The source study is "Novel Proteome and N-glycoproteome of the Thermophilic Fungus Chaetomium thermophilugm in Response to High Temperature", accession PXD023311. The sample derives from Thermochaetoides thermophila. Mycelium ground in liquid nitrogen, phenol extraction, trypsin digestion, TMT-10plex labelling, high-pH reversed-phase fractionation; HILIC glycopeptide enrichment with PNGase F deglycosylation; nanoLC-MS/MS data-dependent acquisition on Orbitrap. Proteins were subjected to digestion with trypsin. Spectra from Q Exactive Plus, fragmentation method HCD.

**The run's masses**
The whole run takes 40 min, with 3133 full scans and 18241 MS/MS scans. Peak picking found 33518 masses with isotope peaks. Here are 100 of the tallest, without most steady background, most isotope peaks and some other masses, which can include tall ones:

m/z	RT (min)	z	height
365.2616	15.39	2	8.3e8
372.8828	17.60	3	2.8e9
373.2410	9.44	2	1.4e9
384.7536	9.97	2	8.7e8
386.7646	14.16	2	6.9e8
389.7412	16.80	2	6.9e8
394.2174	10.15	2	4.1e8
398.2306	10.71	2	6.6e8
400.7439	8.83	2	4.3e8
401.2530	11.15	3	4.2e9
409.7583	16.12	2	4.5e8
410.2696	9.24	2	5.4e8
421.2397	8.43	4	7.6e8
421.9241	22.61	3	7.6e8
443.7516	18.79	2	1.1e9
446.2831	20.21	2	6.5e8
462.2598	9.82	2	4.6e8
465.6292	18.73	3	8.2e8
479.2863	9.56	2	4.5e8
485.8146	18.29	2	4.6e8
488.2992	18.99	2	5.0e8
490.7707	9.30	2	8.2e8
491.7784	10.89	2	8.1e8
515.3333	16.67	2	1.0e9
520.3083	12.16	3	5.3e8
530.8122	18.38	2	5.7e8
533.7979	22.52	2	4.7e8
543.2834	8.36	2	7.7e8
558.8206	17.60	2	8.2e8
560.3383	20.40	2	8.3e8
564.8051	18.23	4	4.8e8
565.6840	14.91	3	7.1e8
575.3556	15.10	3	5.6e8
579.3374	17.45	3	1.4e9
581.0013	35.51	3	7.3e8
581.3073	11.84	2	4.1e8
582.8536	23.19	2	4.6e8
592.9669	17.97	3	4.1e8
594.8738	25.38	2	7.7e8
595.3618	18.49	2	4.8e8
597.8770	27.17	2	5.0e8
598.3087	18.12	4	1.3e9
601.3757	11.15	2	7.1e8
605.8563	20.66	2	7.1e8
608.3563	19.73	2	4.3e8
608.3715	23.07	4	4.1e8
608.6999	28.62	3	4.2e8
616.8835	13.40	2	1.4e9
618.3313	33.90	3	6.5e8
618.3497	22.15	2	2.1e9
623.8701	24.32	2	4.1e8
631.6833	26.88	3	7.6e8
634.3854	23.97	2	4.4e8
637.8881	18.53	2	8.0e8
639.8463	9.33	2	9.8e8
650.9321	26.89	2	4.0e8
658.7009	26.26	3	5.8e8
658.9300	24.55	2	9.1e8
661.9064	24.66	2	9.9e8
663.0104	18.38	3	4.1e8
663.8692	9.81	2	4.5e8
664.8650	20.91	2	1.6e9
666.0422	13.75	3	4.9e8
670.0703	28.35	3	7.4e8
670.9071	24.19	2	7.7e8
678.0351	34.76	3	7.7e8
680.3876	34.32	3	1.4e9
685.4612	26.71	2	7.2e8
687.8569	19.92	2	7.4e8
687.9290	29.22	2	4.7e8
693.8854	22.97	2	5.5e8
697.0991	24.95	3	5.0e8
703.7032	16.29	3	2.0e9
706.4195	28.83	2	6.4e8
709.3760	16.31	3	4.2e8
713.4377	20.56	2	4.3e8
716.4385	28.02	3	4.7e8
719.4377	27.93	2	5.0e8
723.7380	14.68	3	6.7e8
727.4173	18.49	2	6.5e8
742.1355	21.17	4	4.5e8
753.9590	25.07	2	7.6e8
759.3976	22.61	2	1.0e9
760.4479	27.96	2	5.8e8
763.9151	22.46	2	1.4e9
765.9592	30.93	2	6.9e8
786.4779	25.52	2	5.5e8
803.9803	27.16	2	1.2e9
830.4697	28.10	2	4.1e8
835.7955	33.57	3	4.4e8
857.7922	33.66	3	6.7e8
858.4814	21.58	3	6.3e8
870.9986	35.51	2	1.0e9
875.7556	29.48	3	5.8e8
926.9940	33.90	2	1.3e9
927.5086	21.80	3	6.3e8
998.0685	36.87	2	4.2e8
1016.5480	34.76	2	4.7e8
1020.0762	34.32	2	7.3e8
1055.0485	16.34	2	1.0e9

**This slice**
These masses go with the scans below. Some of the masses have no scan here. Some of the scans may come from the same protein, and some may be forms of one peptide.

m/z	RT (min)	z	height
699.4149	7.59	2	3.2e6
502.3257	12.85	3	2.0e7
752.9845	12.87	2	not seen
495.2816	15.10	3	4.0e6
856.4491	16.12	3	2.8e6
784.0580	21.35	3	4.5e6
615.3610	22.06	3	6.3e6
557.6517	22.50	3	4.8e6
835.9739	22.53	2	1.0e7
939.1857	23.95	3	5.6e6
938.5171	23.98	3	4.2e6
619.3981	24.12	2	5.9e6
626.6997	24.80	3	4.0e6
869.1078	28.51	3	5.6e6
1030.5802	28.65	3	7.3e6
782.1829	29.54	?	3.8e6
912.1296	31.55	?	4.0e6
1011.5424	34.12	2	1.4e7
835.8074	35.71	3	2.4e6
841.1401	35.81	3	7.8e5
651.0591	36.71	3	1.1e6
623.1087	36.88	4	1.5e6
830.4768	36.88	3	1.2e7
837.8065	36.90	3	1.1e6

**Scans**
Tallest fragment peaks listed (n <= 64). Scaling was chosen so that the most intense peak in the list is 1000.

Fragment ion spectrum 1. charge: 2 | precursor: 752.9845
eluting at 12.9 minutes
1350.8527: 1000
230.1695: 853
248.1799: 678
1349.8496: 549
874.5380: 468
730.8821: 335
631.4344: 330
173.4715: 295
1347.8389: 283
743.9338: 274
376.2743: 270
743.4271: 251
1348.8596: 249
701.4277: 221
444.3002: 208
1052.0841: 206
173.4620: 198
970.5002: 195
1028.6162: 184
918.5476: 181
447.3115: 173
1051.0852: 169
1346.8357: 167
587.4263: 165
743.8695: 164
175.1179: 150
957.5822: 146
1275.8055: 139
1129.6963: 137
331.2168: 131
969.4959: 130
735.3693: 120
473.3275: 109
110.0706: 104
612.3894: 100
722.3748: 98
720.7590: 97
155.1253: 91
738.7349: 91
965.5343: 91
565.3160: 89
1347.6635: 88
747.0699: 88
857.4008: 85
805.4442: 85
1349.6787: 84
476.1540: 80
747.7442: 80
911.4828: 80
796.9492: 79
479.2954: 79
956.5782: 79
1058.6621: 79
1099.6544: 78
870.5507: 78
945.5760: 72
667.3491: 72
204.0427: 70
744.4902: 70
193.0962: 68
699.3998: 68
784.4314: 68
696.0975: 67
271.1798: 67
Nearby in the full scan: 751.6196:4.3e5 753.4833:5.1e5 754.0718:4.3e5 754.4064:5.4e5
Fragment ions:
ion	m/z
cleaved tag	230.1695
b4	874.5380
y4	631.4344
y1	376.2743
y7	918.5476
y2	447.3115
b1	587.4263
b7	1129.6963
b6	1058.6621
b5	945.5760
Possible peptides:
1. [TMT6plex]-K[TMT6plex]TADALAK[TMT6plex]	99%
Protein: Sterol 24-C-methyltransferase (CTHT_0006340, G0RYD9, Chaetomium thermophilum)

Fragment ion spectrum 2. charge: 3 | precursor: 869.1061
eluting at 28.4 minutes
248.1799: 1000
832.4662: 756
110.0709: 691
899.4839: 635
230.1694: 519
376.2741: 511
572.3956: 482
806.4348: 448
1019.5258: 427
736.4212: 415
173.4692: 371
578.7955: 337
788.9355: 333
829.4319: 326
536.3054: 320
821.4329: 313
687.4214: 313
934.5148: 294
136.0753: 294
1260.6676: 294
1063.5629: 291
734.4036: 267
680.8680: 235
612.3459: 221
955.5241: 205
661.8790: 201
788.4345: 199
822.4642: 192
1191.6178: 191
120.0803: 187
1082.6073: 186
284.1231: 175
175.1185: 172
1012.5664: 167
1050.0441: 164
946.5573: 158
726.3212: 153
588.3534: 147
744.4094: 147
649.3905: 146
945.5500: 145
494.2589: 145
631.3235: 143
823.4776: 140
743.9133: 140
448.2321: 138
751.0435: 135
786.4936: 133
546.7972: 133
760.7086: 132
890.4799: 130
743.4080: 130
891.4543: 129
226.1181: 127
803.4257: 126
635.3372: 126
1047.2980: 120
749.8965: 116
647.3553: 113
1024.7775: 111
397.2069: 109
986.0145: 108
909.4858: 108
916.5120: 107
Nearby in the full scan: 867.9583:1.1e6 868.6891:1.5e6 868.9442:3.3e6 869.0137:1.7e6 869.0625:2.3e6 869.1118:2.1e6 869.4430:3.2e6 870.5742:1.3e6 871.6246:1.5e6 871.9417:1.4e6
Fragment ions:
ion	m/z
y5	899.4839
cleaved tag	230.1694
y1	376.2741
y4	736.4212
y2	536.3054
b5	821.4329
b6	934.5148
Y immonium	136.0753
b7	1063.5629
b4	734.4036
b8	1191.6178
y6	1012.5664
y3	649.3905
b5-H2O	803.4257
b6-H2O	916.5120
Possible peptides:
1. [TMT6plex]-YNNLSLEQC[Carbamidomethyl]AGNIYSLC[Carbamidomethyl]K[TMT6plex]	99%
Protein: Pumilio domain-containing protein (CTHT_0002090, G0RZ87, Chaetomium thermophilum)

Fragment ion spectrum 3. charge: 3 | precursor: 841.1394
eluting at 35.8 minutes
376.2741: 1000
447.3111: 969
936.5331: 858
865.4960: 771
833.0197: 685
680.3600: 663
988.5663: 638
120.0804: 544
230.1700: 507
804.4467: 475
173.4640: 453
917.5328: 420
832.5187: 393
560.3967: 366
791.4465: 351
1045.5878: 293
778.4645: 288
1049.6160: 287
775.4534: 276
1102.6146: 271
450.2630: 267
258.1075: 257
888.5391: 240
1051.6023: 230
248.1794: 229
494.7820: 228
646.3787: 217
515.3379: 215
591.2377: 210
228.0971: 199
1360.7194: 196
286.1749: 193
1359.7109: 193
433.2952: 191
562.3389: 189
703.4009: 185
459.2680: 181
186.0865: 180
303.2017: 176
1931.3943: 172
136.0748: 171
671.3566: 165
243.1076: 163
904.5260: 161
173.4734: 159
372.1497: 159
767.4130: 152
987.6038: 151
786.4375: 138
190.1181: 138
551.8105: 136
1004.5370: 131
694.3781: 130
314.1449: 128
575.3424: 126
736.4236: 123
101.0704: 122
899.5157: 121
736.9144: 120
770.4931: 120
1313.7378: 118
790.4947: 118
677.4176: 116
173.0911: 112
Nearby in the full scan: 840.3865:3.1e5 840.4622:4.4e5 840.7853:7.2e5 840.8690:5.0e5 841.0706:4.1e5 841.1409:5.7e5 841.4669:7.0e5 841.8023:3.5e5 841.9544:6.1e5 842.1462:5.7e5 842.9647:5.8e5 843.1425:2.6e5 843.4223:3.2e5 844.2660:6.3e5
Fragment ions:
ion	m/z
y1	376.2741
y2	447.3111
y6	936.5331
y5	865.4960
b8	988.5663
cleaved tag	230.1700
b6	804.4467
b7	917.5328
y3	560.3967
b9	1045.5878
y4	778.4645
y7	1049.6160
b10	1102.6146
int QE	258.1075
b4	646.3787
b12 13C	1360.7194
int LTA	286.1749
b12	1359.7109
b5	703.4009
int GQ	186.0865
int GGQ	243.1076
int GGQE	372.1497
b6-H2O	786.4375
int AGGQ	314.1449
b3	575.3424
Q immonium	101.0704
b7-H2O	899.5157
int TA	173.0911
Possible peptides:
1. [TMT6plex]-MLTAGTLAGGQELLASW[Dioxidation]LAK[TMT6plex]	90%
Protein: Integral membrane protein (CTHT_0071310, G0SFL8, Chaetomium thermophilum)

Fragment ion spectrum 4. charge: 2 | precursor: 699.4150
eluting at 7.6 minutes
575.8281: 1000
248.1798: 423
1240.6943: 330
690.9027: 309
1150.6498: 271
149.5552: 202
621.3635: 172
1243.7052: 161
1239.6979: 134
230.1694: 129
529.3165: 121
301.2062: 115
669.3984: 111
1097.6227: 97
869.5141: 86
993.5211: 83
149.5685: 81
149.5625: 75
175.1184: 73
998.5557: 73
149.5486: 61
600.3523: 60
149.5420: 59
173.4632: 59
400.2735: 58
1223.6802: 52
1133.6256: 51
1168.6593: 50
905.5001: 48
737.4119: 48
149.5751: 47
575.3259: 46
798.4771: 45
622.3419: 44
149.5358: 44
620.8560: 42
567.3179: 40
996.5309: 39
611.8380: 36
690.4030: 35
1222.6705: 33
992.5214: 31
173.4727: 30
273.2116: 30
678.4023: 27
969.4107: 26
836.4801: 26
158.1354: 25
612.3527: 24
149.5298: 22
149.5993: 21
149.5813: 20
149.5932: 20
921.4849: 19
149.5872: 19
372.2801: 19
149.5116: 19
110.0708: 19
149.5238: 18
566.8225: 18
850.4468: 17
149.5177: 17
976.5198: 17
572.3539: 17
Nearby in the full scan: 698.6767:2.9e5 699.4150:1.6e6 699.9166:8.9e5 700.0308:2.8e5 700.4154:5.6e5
Fragment ions: none made
Possible peptides: no peptide assigned

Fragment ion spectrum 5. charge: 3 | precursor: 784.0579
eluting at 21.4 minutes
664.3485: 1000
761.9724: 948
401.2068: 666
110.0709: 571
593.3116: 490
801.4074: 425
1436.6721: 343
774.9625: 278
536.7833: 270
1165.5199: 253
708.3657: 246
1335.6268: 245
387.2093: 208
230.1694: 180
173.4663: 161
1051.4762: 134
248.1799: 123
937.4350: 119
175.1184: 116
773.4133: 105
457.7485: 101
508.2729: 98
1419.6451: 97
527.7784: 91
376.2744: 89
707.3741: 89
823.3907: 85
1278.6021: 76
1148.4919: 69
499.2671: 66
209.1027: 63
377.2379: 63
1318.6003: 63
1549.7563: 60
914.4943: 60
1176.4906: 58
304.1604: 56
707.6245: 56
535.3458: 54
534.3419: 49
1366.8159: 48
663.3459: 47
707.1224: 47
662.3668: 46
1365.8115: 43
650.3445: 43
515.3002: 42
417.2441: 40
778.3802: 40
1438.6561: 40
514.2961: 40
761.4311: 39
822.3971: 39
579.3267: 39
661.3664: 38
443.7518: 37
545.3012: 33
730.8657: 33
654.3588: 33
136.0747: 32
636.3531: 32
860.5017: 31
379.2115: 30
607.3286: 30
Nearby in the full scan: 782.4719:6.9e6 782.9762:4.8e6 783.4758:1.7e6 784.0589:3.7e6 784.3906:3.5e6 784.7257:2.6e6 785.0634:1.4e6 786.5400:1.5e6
Fragment ions:
ion	m/z
b4	664.3485
b5 2+	401.2068
H immonium	110.0709
b3	593.3116
b5	801.4074
y12	1436.6721
b8 2+	536.7833
y9	1165.5199
y5	708.3657
y11	1335.6268
cleaved tag	230.1694
y8	1051.4762
y7	937.4350
y1	175.1184
a5	773.4133
b6 2+	457.7485
b7 2+	508.2729
y12-NH3	1419.6451
b8-H2O 2+	527.7784
b11 2+	707.3741
y6	823.3907
y10	1278.6021
y9-NH3	1148.4919
b7-H2O 2+	499.2671
int AH	209.1027
b1	377.2379
y11-NH3	1318.6003
y13	1549.7563
b6	914.4943
y2	304.1604
b10 2+	650.3445
y3	417.2441
parent-NH3 3+	778.3802
y4	545.3012
Y immonium	136.0747
a4	636.3531
Possible peptides:
1. [TMT6plex]-FTDAHITGLNNNDYQIER	99%
Protein: Sterol 24-C-methyltransferase (CTHT_0006340, G0RYD9, Chaetomium thermophilum)

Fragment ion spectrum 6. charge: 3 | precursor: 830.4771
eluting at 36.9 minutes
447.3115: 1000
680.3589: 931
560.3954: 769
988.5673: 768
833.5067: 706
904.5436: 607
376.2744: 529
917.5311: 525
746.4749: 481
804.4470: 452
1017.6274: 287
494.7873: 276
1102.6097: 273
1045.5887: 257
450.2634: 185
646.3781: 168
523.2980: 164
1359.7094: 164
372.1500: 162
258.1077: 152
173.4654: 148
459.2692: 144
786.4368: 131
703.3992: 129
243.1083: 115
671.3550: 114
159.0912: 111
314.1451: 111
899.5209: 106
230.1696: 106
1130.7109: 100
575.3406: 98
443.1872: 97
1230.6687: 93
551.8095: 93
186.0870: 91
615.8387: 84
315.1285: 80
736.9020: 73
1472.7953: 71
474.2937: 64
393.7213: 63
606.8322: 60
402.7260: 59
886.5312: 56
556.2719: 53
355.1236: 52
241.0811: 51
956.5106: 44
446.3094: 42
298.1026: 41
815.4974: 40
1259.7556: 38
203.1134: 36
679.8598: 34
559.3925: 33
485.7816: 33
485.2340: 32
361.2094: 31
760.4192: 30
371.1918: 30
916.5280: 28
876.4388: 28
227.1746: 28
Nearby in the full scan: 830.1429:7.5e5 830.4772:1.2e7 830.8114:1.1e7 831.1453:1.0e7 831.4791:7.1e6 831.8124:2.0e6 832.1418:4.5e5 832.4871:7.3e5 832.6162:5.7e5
Against scan 3, this peptide measures about 31.99 Da lighter. Shared peaks include that scan's b7, b8, b9, b10, b12, y1, y2 and y3. Shifted by that mass: that scan's y4 to 746.4749, y5 to 833.5067, y6 to 904.5436, y7 to 1017.6274.
Fragment ions:
ion	m/z
y2	447.3115
y3	560.3954
b8	988.5673
y5	833.5067
y6	904.5436
y1	376.2744
b7	917.5311
y4	746.4749
b6	804.4470
y7	1017.6274
b10	1102.6097
b9	1045.5887
b4	646.3781
b12	1359.7094
int GGQE	372.1500
int QE	258.1077
b6-H2O	786.4368
b5	703.3992
int GGQ	243.1083
W immonium	159.0912
int AGGQ	314.1451
b7-H2O	899.5209
cleaved tag	230.1696
y8	1130.7109
b3	575.3406
b11	1230.6687
int GQ	186.0870
int GQE	315.1285
b13	1472.7953
b2	474.2937
y6-H2O	886.5312
y5-H2O	815.4974
y9	1259.7556
b1	361.2094
int QEL	371.1918
int LL	227.1746
Possible peptides:
1. [TMT6plex]-MLTAGTLAGGQELLASWLAK[TMT6plex]	99%
Protein: Integral membrane protein (CTHT_0071310, G0SFL8, Chaetomium thermophilum)

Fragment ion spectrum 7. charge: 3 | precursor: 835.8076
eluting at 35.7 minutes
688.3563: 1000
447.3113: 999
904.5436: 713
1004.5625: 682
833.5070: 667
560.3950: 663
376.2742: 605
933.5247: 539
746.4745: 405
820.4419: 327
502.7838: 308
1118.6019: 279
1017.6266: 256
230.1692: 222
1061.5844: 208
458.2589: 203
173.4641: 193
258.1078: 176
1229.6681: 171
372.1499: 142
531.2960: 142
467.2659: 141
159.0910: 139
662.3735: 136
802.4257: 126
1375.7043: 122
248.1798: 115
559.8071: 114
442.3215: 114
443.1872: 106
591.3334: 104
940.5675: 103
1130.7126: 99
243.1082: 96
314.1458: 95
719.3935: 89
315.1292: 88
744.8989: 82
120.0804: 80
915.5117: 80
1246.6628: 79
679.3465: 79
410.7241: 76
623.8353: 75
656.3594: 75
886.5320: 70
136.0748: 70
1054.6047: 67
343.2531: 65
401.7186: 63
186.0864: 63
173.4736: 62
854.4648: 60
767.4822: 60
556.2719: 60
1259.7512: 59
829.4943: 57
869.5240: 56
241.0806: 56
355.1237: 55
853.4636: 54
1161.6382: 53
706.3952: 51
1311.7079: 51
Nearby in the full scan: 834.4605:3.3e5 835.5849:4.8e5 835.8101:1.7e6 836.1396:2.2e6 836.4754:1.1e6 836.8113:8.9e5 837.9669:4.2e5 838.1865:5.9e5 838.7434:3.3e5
Relative to scan 6, this peptide measures about 15.99 Da heavier. Shared peaks include that scan's y2, y3, y4, y5, y6, y7, y8 and y9. Moved by the same mass: that scan's b3 to 591.3334, b4 to 662.3735, b5 to 719.3935, b6 to 820.4419, b7 to 933.5247.
Fragment ions:
ion	m/z
y2	447.3113
y6	904.5436
b8	1004.5625
y5	833.5070
y3	560.3950
y1	376.2742
b7	933.5247
y4	746.4745
b6	820.4419
b10	1118.6019
y7	1017.6266
cleaved tag	230.1692
b9	1061.5844
int QE	258.1078
int GGQE	372.1499
W immonium	159.0910
b4	662.3735
b6-H2O	802.4257
b12	1375.7043
b3	591.3334
b8-CH4SO	940.5675
y8	1130.7126
int GGQ	243.1082
int AGGQ	314.1458
b5	719.3935
int GQE	315.1292
b7-H2O	915.5117
b11	1246.6628
y6-H2O	886.5320
b10-CH4SO	1054.6047
int GQ	186.0864
y9	1259.7512
b7-CH4SO	869.5240
b12-CH4SO	1311.7079
Possible peptides:
1. [TMT6plex]-M[Oxidation]LTAGTLAGGQELLASWLAK[TMT6plex]	99%
Protein: Integral membrane protein (CTHT_0071310, G0SFL8, Chaetomium thermophilum)

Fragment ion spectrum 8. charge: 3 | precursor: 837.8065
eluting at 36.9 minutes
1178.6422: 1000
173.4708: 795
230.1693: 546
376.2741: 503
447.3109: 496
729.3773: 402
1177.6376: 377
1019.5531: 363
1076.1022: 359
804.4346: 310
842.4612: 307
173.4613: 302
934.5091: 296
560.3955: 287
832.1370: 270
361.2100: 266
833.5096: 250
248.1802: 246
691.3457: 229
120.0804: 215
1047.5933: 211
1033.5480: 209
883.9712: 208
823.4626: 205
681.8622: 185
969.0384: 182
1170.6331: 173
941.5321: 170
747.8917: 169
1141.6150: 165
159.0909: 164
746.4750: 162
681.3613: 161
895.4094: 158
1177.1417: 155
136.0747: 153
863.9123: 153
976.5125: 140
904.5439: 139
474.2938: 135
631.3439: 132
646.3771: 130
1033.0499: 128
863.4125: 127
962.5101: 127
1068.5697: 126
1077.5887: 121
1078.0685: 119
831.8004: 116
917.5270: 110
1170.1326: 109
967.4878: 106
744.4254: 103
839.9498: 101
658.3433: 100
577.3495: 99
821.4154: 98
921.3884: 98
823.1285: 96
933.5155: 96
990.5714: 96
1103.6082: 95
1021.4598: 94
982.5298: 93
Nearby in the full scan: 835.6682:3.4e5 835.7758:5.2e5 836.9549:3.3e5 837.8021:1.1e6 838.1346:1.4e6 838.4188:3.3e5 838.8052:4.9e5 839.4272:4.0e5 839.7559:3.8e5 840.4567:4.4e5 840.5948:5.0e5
Relative to scan 6, this peptide measures about 21.99 Da heavier. The peaks in common include that scan's b4, b7, y1, y2, y3, y4, y5 and y6.
Fragment ions:
ion	m/z
cleaved tag	230.1693
y1	376.2741
y2	447.3109
y18 2+	1019.5531
y19 2+	1076.1022
y3	560.3955
parent-NH3 3+	832.1370
b1	361.2100
y5	833.5096
y17 2+	969.0384
W immonium	159.0909
y4	746.4750
y6	904.5439
b2	474.2938
b4	646.3771
parent-H2O 3+	831.8004
b7	917.5270
y16 2+	933.5155
Possible peptides:
1. [TMT6plex]-MLTAGTLAGGQELLASWLAK[TMT6plex] with a sodium ion in place of a proton (+21.982 Da) (unlocalised)	90%
Protein: Integral membrane protein (CTHT_0071310, G0SFL8, Chaetomium thermophilum)

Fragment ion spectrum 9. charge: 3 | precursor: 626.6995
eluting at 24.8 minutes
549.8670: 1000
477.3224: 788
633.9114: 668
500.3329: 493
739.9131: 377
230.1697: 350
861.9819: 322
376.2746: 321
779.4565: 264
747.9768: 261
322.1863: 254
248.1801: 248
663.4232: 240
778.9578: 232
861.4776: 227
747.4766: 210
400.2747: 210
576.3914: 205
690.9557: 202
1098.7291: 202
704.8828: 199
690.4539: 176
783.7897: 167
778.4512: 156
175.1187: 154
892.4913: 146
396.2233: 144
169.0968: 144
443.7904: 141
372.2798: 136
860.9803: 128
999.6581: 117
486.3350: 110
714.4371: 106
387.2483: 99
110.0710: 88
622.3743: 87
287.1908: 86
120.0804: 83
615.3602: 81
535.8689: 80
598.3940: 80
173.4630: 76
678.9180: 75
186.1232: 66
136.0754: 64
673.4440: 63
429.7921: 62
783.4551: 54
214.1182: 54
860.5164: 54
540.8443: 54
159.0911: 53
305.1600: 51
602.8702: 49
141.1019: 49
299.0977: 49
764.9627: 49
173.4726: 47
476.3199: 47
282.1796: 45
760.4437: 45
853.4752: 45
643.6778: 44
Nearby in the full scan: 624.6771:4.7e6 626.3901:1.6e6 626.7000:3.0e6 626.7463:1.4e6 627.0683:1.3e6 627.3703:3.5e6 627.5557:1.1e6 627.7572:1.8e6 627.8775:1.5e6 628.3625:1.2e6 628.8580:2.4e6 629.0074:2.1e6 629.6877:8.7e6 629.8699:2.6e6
Fragment ions:
ion	m/z
y10 2+	739.9131
cleaved tag	230.1697
b10 2+ 13C	779.4565
y2	322.1863
b10 2+	778.9578
b2	400.2747
y1	175.1187
a2	372.2798
b9 2+	714.4371
b7 2+	622.3743
b1	287.1908
F immonium	120.0804
b8 2+	678.9180
Y immonium	136.0754
b6 2+	540.8443
y2-NH3	305.1600
b5 2+	476.3199
Possible peptides:
1. [TMT6plex]-GIPPK[TMT6plex]EYLAEFR	98%
Protein: Large ribosomal subunit protein uL3m (CTHT_0002530, G0RZD0, Chaetomium thermophilum)

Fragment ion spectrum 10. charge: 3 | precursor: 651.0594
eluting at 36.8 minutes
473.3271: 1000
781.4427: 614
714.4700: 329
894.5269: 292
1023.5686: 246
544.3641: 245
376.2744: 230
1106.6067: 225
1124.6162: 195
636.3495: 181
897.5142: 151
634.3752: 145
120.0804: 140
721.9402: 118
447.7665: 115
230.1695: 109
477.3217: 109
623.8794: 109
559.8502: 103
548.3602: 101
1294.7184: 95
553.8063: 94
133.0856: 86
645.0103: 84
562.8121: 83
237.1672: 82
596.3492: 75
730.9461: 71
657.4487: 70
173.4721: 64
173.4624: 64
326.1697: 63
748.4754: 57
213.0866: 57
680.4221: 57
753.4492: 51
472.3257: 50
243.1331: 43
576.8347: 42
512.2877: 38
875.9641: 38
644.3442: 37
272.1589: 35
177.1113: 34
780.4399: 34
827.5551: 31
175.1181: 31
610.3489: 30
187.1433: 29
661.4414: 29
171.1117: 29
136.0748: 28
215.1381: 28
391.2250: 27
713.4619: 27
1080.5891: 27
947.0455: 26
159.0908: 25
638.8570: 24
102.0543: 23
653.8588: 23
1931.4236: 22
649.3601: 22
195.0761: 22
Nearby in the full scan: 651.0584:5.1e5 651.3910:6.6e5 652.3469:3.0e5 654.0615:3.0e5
Fragment ions:
ion	m/z
y2	473.3271
b5	781.4427
y5	714.4700
b6	894.5269
b7	1023.5686
y3	544.3641
y1	376.2744
b8-H2O	1106.6067
b8	1124.6162
b4	634.3752
F immonium	120.0804
cleaved tag	230.1695
b10	1294.7184
y2 2+	237.1672
y4	657.4487
a5	753.4492
int LE	243.1331
int TIG	272.1589
y6	827.5551
int TI-CO	187.1433
int IG	171.1117
int TI	215.1381
E immonium	102.0543
Possible peptides:
1. [TMT6plex]-VFTGFLETIGLAPK[TMT6plex]	99%
Protein: Sterol 24-C-methyltransferase (CTHT_0006340, G0RYD9, Chaetomium thermophilum)

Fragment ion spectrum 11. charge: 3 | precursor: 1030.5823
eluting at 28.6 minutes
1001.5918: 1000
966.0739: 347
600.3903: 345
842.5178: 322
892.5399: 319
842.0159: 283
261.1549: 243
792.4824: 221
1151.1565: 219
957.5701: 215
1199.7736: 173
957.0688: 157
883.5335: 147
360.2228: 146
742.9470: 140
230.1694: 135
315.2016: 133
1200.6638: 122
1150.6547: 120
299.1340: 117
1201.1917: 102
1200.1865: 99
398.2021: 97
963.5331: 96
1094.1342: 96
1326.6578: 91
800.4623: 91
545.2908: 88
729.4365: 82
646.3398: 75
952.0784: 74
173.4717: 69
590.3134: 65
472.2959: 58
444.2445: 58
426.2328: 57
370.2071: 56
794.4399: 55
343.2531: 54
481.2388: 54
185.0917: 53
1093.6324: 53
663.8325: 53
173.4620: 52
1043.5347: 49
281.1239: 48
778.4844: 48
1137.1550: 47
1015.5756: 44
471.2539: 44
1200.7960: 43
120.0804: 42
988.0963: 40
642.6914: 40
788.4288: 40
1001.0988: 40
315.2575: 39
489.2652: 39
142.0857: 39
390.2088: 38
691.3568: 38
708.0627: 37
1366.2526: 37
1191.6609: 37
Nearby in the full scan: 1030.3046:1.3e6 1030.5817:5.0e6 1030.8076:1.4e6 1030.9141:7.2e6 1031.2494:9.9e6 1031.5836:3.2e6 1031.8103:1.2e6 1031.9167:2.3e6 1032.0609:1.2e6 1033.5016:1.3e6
Fragment ions:
ion	m/z
b4	600.3903
b6	842.5178
b7	1199.7736
b16 2+ 13C	1094.1342
y4	472.2959
b16 2+	1093.6324
y14 2+	788.4288
Possible peptides:
1. [TMT6plex]-AVSIQNK[TMT6plex]VQSLLEESTRSSTTVPR via the M+1 peak	60%
Protein: non-specific serine/threonine protein kinase (CTHT_0024900, G0S5N5, Chaetomium thermophilum), if the peptide is right

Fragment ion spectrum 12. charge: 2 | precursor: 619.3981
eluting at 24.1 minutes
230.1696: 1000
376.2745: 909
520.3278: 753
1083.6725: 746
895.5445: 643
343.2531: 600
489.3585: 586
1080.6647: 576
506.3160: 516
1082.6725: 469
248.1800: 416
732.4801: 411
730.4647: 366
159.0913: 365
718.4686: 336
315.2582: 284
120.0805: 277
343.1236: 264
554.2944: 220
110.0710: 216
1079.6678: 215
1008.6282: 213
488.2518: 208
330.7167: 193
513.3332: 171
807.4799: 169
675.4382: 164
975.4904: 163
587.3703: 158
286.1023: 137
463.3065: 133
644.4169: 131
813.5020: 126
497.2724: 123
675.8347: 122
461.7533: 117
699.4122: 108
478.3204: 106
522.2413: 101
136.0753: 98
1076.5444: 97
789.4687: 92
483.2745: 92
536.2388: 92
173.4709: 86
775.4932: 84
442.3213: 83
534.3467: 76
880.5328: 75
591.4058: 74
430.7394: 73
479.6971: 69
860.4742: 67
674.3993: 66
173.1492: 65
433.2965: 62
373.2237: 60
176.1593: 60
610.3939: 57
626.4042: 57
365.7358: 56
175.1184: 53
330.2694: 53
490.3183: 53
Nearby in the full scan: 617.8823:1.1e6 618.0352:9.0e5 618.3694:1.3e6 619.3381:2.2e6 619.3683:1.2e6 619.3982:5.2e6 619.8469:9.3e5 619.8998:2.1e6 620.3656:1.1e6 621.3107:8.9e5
Fragment ions:
ion	m/z
cleaved tag	230.1696
y1	376.2745
y3	520.3278
y6	895.5445
b1	343.2531
b2	506.3160
y5	732.4801
b4	718.4686
a1	315.2582
y2	463.3065
a2	478.3204
Y immonium	136.0753
b5	775.4932
a3	591.4058
parent-H2O 2+	610.3939
Possible peptides:
1. [TMT6plex]-LYLVGSK[TMT6plex]	95%
Protein: Uncharacterized protein (CTHT_0028790, G0S7T9, Chaetomium thermophilum)

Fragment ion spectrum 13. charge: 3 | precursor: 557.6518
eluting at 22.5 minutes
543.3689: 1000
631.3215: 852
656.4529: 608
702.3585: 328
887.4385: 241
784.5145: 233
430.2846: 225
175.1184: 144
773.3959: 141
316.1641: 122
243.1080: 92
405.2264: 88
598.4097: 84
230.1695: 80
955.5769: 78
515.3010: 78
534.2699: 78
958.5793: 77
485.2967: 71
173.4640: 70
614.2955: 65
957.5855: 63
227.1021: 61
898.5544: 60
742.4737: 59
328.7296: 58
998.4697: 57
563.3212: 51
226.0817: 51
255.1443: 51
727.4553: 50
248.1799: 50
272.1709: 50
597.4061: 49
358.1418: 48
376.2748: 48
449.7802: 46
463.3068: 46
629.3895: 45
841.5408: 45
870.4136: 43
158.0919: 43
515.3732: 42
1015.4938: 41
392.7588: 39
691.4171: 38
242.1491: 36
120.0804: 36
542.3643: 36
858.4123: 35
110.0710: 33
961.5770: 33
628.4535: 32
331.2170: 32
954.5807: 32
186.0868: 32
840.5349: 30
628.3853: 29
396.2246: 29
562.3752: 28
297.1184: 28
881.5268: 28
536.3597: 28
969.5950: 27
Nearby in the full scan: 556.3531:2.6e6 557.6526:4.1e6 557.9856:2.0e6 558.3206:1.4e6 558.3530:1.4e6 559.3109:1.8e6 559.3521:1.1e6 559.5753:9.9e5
Fragment ions:
ion	m/z
b3	543.3689
y5	631.3215
b4	656.4529
y6	702.3585
y8	887.4385
b5	784.5145
b2	430.2846
y1	175.1184
y7	773.3959
y5 2+	316.1641
int QN	243.1080
y3	405.2264
cleaved tag	230.1695
y4	534.2699
y5-NH3	614.2955
int PE	227.1021
b6	898.5544
y9-NH3	998.4697
int PEM	358.1418
y8-NH3	870.4136
y1-NH3	158.0919
a3	515.3732
y9	1015.4938
int IQ	242.1491
a4	628.4535
b1	331.2170
int NA	186.0868
b6-NH3	881.5268
b7	969.5950
Possible peptides:
1. [TMT6plex]-TVLIQNAAPEMVR	99%
Protein: Pumilio domain-containing protein (CTHT_0002090, G0RZ87, Chaetomium thermophilum)
Likely also present: [TMT6plex]-VADIIVPR [z=2] - y2 272.1709, b3 515.3010, y5 597.4061, b4 628.3853, b6 840.5349

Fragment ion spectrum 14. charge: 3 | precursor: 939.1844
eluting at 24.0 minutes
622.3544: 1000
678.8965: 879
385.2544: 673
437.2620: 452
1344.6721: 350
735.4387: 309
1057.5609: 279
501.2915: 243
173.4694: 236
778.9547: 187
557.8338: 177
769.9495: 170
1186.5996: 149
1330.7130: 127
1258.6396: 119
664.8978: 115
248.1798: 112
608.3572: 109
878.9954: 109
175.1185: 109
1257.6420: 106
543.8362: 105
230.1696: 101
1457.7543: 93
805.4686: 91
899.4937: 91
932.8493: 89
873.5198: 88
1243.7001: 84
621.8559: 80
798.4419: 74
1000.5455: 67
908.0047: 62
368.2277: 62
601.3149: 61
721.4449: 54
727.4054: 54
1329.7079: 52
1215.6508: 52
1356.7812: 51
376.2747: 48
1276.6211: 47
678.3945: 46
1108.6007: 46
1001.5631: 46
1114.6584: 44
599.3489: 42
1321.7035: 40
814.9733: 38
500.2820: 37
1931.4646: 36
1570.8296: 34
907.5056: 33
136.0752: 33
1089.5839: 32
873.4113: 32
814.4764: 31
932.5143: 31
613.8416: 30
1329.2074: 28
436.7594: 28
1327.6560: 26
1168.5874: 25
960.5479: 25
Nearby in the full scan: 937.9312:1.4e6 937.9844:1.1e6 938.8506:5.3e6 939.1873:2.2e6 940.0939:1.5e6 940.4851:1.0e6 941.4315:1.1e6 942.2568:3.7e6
Fragment ions:
ion	m/z
b7 2+	622.3544
b8 2+	678.8965
y3	385.2544
b4 2+	437.2620
y13	1344.6721
b9 2+	735.4387
y10	1057.5609
b5 2+	501.2915
b10 2+	778.9547
b6 2+	557.8338
b10-H2O 2+	769.9495
y11	1186.5996
y12 13C	1258.6396
b12 2+	878.9954
y1	175.1185
y12	1257.6420
cleaved tag	230.1696
y14	1457.7543
b11-H2O 2+	805.4686
y8	899.4937
parent-NH3 3+	932.8493
b4	873.5198
b7	1243.7001
y7	798.4419
y9	1000.5455
b13 2+ 13C	908.0047
y3-NH3	368.2277
y6	727.4054
b8	1356.7812
b6	1114.6584
y5	599.3489
b11 2+ 13C	814.9733
y4	500.2820
y15	1570.8296
b13 2+	907.5056
b11 2+	814.4764
parent-H2O 3+	932.5143
b7-NH3 2+	613.8416
y13-NH3	1327.6560
y11-H2O	1168.5874
Possible peptides:
1. [TMT6plex]-NK[TMT6plex]GDQIELISAEGTTAQVDPLR via the M+2 peak	99%
Protein: FAD dependent oxidoreductase domain-containing protein (CTHT_0012350, G0S150, Chaetomium thermophilum)

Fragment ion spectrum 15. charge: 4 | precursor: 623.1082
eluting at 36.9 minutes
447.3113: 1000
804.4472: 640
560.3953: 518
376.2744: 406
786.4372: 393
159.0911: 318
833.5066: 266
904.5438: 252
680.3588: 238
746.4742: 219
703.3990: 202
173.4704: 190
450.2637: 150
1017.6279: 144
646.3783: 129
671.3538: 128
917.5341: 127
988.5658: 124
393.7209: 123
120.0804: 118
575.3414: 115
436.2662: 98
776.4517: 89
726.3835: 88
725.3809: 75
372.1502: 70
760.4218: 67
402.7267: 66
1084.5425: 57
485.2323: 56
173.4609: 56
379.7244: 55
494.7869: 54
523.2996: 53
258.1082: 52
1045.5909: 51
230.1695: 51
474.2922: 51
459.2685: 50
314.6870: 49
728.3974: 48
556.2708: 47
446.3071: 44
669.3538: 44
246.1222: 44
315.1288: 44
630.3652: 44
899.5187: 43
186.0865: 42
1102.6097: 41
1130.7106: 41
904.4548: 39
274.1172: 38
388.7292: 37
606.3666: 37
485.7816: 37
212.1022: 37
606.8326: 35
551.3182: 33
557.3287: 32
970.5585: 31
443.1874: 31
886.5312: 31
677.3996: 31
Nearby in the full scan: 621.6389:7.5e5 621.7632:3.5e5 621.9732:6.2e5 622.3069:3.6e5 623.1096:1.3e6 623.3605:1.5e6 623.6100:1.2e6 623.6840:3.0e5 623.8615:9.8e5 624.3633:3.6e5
Same neutral mass as scan 6, at another charge and at about the same time. Shared peaks include that scan's y1, y2, y3, y4, y5, y6, y7 and y8.
Fragment ions:
ion	m/z
y2	447.3113
b6	804.4472
y3	560.3953
y1	376.2744
b6-H2O	786.4372
W immonium	159.0911
y5	833.5066
y6	904.5438
y4	746.4742
b5	703.3990
y7	1017.6279
b4	646.3783
b7	917.5341
b8	988.5658
b3	575.3414
a6	776.4517
int GGQE	372.1502
int QE	258.1082
b9	1045.5909
cleaved tag	230.1695
b2	474.2922
int SW-CO	246.1222
int GQE	315.1288
b7-H2O	899.5187
int GQ	186.0865
b10	1102.6097
y8	1130.7106
int SW	274.1172
b3-H2O	557.3287
b8-H2O	970.5585
y6-H2O	886.5312
Possible peptides:
1. [TMT6plex]-MLTAGTLAGGQELLASWLAK[TMT6plex]	99%
Protein: Integral membrane protein (CTHT_0071310, G0SFL8, Chaetomium thermophilum)

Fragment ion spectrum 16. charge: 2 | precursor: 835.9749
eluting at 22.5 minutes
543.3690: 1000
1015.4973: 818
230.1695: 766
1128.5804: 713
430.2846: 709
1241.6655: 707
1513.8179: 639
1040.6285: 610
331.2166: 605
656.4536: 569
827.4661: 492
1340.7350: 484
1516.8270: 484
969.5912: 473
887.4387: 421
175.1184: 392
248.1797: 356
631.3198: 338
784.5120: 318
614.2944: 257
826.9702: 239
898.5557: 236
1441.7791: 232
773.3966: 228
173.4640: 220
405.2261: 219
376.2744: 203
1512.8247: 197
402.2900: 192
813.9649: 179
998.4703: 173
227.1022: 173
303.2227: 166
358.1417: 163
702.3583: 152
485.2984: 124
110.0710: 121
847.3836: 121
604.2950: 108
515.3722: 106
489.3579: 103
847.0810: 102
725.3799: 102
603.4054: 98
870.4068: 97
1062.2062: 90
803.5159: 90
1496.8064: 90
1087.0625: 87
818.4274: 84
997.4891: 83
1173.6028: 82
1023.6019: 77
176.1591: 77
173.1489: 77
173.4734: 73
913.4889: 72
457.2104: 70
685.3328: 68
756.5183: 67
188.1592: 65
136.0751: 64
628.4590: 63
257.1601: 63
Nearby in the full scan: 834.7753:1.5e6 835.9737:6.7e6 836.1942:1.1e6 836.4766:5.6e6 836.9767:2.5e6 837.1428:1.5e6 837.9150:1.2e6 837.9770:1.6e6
Same neutral mass as scan 13, at another charge and at about the same time. Shared peaks include that scan's b7, y1, y3, y5, y6, y7, y8 and y9.
Fragment ions:
ion	m/z
b3	543.3690
y9	1015.4973
cleaved tag	230.1695
y10	1128.5804
b2	430.2846
y11	1241.6655
b8	1040.6285
b1	331.2166
b4	656.4536
parent-NH3 2+	827.4661
y12	1340.7350
b7	969.5912
y8	887.4387
y1	175.1184
y5	631.3198
b5	784.5120
y5-NH3	614.2944
parent-H2O 2+	826.9702
b6	898.5557
y7	773.3966
y3	405.2261
a2	402.2900
y9-NH3	998.4703
int PE	227.1022
a1	303.2227
int PEM	358.1417
y6	702.3583
a3	515.3722
y8-NH3	870.4068
y9-H2O	997.4891
b8-NH3	1023.6019
int PEMV	457.2104
y6-NH3	685.3328
a5	756.5183
a4	628.4590
y2-NH3	257.1601
Possible peptides:
1. [TMT6plex]-TVLIQNAAPEMVR	99%
Protein: Pumilio domain-containing protein (CTHT_0002090, G0RZ87, Chaetomium thermophilum)

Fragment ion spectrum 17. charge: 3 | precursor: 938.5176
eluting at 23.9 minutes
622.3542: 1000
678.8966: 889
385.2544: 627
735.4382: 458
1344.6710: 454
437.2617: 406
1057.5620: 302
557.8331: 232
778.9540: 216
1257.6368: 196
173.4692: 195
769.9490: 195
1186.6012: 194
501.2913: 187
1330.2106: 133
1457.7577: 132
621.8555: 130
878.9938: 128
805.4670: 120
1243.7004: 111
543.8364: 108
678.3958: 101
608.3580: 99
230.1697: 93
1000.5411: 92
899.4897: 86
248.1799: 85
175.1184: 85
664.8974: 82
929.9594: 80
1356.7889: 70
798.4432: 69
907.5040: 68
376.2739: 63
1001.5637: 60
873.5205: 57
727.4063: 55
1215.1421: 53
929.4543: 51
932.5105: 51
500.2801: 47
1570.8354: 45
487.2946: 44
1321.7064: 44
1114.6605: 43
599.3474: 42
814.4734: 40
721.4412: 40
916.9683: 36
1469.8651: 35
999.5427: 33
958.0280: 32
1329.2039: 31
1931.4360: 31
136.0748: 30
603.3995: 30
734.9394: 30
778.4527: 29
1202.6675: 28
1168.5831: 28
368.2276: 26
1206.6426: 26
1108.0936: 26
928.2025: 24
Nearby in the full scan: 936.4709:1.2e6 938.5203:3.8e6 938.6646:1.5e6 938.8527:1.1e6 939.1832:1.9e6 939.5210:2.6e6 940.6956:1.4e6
Fragment ions:
ion	m/z
b7 2+	622.3542
b8 2+	678.8966
y3	385.2544
b9 2+	735.4382
y13	1344.6710
b4 2+	437.2617
y10	1057.5620
b6 2+	557.8331
b10 2+	778.9540
y12	1257.6368
b10-H2O 2+	769.9490
y11	1186.6012
b5 2+	501.2913
y14	1457.7577
b12 2+	878.9938
b11-H2O 2+	805.4670
b7	1243.7004
cleaved tag	230.1697
y9	1000.5411
y8	899.4897
y1	175.1184
b8	1356.7889
y7	798.4432
b13 2+	907.5040
b4	873.5205
y6	727.4063
b19 2+	1215.1421
parent-H2O 3+	932.5105
y4	500.2801
y15	1570.8354
b6	1114.6605
y5	599.3474
b11 2+	814.4734
b9	1469.8651
b15-H2O 2+	999.5427
b14 2+	958.0280
y11-H2O	1168.5831
y3-NH3	368.2276
b19-NH3 2+	1206.6426
b17 2+	1108.0936
Possible peptides:
1. [TMT6plex]-NK[TMT6plex]GDQIELISAEGTTAQVDPLR	99%
Protein: FAD dependent oxidoreductase domain-containing protein (CTHT_0012350, G0S150, Chaetomium thermophilum)

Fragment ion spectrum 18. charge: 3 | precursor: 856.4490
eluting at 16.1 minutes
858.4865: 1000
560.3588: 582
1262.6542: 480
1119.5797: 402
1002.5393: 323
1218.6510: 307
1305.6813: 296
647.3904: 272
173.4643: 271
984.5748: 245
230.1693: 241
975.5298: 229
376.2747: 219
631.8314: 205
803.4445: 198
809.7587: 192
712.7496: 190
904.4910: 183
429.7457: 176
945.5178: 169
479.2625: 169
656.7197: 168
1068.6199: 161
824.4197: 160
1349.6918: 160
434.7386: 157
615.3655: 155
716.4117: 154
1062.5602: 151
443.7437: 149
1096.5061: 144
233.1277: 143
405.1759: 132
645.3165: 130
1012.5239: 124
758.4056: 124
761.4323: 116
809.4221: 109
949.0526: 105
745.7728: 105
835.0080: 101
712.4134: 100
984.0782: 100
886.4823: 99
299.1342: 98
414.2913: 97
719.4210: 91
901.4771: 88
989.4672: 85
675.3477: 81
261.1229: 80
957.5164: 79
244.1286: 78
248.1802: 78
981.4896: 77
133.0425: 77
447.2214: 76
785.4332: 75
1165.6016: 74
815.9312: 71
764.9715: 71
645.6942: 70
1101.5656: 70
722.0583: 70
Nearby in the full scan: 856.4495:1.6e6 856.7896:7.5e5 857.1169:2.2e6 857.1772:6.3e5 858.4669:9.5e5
Fragment ions:
ion	m/z
y6	858.4865
y3	560.3588
y10	1262.6542
b10	1119.5797
y8	1002.5393
b11	1218.6510
b12	1305.6813
y4	647.3904
cleaved tag	230.1693
b8	975.5298
y1	376.2747
y10 2+	631.8314
b6	803.4445
b7	904.4910
y6 2+	429.7457
y7	945.5178
y11	1349.6918
b4	615.3655
b5	716.4117
b9	1062.5602
int PY-CO	233.1277
int SPYG	405.1759
y5	761.4323
b7-H2O	886.4823
int SPN	299.1342
b2	414.2913
y11 2+	675.3477
int PY	261.1229
b8-H2O	957.5164
int SGV	244.1286
int VSPY	447.2214
b6-H2O	785.4332
y9	1165.6016
b10-H2O	1101.5656
Possible peptides:
1. [TMT6plex]-AISNTSTASGVSPYGSPNSPSK[TMT6plex]	99%
Protein: Nucleoporin POM34 (POM34, G0S7R3, Chaetomium thermophilum)

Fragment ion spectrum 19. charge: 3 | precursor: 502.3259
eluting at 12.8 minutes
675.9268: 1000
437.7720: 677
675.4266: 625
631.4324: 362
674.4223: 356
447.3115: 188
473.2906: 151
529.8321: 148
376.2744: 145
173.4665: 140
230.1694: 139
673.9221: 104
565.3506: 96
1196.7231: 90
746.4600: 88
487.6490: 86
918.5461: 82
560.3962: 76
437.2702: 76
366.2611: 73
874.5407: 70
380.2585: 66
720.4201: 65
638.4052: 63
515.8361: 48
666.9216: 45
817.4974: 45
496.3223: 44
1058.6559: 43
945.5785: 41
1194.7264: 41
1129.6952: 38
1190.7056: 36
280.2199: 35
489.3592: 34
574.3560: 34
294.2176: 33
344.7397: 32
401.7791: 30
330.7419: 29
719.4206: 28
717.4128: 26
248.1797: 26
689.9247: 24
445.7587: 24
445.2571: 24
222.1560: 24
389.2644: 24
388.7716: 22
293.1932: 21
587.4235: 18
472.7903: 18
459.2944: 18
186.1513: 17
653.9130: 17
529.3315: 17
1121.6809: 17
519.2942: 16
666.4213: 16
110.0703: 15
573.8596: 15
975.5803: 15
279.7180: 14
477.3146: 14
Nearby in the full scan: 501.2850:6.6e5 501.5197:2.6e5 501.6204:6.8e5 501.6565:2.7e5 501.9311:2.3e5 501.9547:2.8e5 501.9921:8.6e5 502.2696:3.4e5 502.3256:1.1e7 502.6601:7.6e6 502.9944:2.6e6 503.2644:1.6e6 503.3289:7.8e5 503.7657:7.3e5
Same neutral mass as scan 1, at another charge and at about the same time. The peaks in common include that scan's b4, b5, b6, b7, y1, y2, y4 and y7.
Fragment ions:
ion	m/z
b4 2+	437.7720
y4	631.4324
y2	447.3115
b5 2+	473.2906
b6 2+	529.8321
y1	376.2744
cleaved tag	230.1694
b7 2+	565.3506
y5	746.4600
y7	918.5461
y3	560.3962
b4	874.5407
b3 2+	380.2585
y6	817.4974
parent-H2O 3+	496.3223
b6	1058.6559
b5	945.5785
b7	1129.6952
b1 2+	294.2176
b2 2+	344.7397
b1	587.4235
Possible peptides:
1. [TMT6plex]-K[TMT6plex]TADALAK[TMT6plex]	99%
Protein: Sterol 24-C-methyltransferase (CTHT_0006340, G0RYD9, Chaetomium thermophilum)

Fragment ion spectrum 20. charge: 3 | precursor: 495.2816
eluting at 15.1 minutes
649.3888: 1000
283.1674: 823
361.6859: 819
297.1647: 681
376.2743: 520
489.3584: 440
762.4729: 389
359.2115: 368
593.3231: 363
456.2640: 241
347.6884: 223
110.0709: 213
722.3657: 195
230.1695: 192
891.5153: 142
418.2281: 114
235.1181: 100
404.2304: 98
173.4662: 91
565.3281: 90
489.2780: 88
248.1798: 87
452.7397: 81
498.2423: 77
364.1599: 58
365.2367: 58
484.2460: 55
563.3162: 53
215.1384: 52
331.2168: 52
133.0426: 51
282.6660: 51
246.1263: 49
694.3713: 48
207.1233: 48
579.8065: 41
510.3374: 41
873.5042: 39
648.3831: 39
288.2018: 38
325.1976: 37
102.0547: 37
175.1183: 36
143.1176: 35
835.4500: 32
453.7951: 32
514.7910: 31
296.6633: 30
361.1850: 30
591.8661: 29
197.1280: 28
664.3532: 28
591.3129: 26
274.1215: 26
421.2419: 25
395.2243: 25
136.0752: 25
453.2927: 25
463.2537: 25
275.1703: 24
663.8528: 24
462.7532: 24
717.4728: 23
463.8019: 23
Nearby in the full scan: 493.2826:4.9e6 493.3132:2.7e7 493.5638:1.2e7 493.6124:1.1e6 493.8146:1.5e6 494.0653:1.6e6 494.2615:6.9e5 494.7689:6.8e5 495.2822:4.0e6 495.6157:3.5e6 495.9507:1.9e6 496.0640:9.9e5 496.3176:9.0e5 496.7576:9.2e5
Fragment ions:
ion	m/z
y3	649.3888
b4 2+	361.6859
b3 2+	297.1647
y1	376.2743
y2	489.3584
y4	762.4729
b1	359.2115
b3	593.3231
b2	456.2640
H immonium	110.0709
b4	722.3657
cleaved tag	230.1695
y5	891.5153
b5 2+	418.2281
int PH	235.1181
a3	565.3281
parent-H2O 3+	489.2780
b6 2+	498.2423
int PHE	364.1599
y7 2+	563.3162
a1	331.2168
C(cam) immonium	133.0426
int IC[Carbamidomethyl]-CO	246.1263
a4	694.3713
int PH-CO	207.1233
y5-H2O	873.5042
y3 2+	325.1976
E immonium	102.0547
b5	835.4500
y6 2+	514.7910
int IC[Carbamidomethyl]	274.1215
Possible peptides:
1. [TMT6plex]-EPHEIC[Carbamidomethyl]LK[TMT6plex]	99%
Protein: Ubiquitin-like modifier HUB1 (CTHT_0006510, G0RYF5, Chaetomium thermophilum)

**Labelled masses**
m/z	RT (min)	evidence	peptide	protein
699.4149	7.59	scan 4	no label	-
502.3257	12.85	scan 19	[TMT6plex]-K[TMT6plex]TADALAK[TMT6plex]	Sterol 24-C-methyltransferase (G0RYD9)
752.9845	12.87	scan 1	[TMT6plex]-K[TMT6plex]TADALAK[TMT6plex]	Sterol 24-C-methyltransferase (G0RYD9)
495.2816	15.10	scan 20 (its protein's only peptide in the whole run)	[TMT6plex]-EPHEIC[Carbamidomethyl]LK[TMT6plex]	Ubiquitin-like modifier HUB1 (G0RYF5) (rests on one peptide)
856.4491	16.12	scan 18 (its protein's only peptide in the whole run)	[TMT6plex]-AISNTSTASGVSPYGSPNSPSK[TMT6plex]	POM34 (rests on one peptide)
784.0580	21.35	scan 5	[TMT6plex]-FTDAHITGLNNNDYQIER	Sterol 24-C-methyltransferase (G0RYD9)
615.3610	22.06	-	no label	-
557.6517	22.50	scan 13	[TMT6plex]-TVLIQNAAPEMVR	Pumilio domain-containing protein (G0RZ87)
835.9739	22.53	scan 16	[TMT6plex]-TVLIQNAAPEMVR	Pumilio domain-containing protein (G0RZ87)
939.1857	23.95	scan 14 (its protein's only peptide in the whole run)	[TMT6plex]-NK[TMT6plex]GDQIELISAEGTTAQVDPLR via the M+2 peak	FAD dependent oxidoreductase domain-containing protein (G0S150) (rests on one peptide)
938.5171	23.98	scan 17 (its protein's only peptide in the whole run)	[TMT6plex]-NK[TMT6plex]GDQIELISAEGTTAQVDPLR	FAD dependent oxidoreductase domain-containing protein (G0S150) (rests on one peptide)
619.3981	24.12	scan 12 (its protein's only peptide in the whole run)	[TMT6plex]-LYLVGSK[TMT6plex]	Uncharacterized protein (G0S7T9) (rests on one peptide)
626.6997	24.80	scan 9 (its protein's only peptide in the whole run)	[TMT6plex]-GIPPK[TMT6plex]EYLAEFR	Large ribosomal subunit protein uL3m (G0RZD0) (rests on one peptide)
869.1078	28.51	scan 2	[TMT6plex]-YNNLSLEQC[Carbamidomethyl]AGNIYSLC[Carbamidomethyl]K[TMT6plex]	Pumilio domain-containing protein (G0RZ87)
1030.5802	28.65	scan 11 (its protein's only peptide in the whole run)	[TMT6plex]-AVSIQNK[TMT6plex]VQSLLEESTRSSTTVPR via the M+1 peak (uncertain)	non-specific serine/threonine protein kinase (G0S5N5), if the peptide is right (rests on one peptide)
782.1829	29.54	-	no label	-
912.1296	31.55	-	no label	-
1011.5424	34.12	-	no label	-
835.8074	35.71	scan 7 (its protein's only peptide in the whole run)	[TMT6plex]-M[Oxidation]LTAGTLAGGQELLASWLAK[TMT6plex]	Integral membrane protein (G0SFL8) (rests on one peptide)
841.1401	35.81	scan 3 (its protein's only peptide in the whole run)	[TMT6plex]-MLTAGTLAGGQELLASW[Dioxidation]LAK[TMT6plex]	Integral membrane protein (G0SFL8) (rests on one peptide)
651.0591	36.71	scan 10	[TMT6plex]-VFTGFLETIGLAPK[TMT6plex]	Sterol 24-C-methyltransferase (G0RYD9)
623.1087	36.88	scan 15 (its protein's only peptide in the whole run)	[TMT6plex]-MLTAGTLAGGQELLASWLAK[TMT6plex]	Integral membrane protein (G0SFL8) (rests on one peptide)
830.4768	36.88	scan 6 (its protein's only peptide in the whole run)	[TMT6plex]-MLTAGTLAGGQELLASWLAK[TMT6plex]	Integral membrane protein (G0SFL8) (rests on one peptide)
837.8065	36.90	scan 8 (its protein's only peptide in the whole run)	[TMT6plex]-MLTAGTLAGGQELLASWLAK[TMT6plex] and a sodium ion in place of a proton (+21.982 Da), position not fixed by the fragments	Integral membrane protein (G0SFL8) (rests on one peptide)

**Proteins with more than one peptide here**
- Scans 1, 5, 10 and 19: 3 peptides of Sterol 24-C-methyltransferase (CTHT_0006340, G0RYD9, Chaetomium thermophilum). These scans cover residues 152-169, 331-344 and 348-355 of its 382 residues.
- Scans 2, 13 and 16: 2 peptides of Pumilio domain-containing protein (CTHT_0002090, G0RZ87, Chaetomium thermophilum). These scans cover residues 586-603 and 660-672 of its 1033 residues.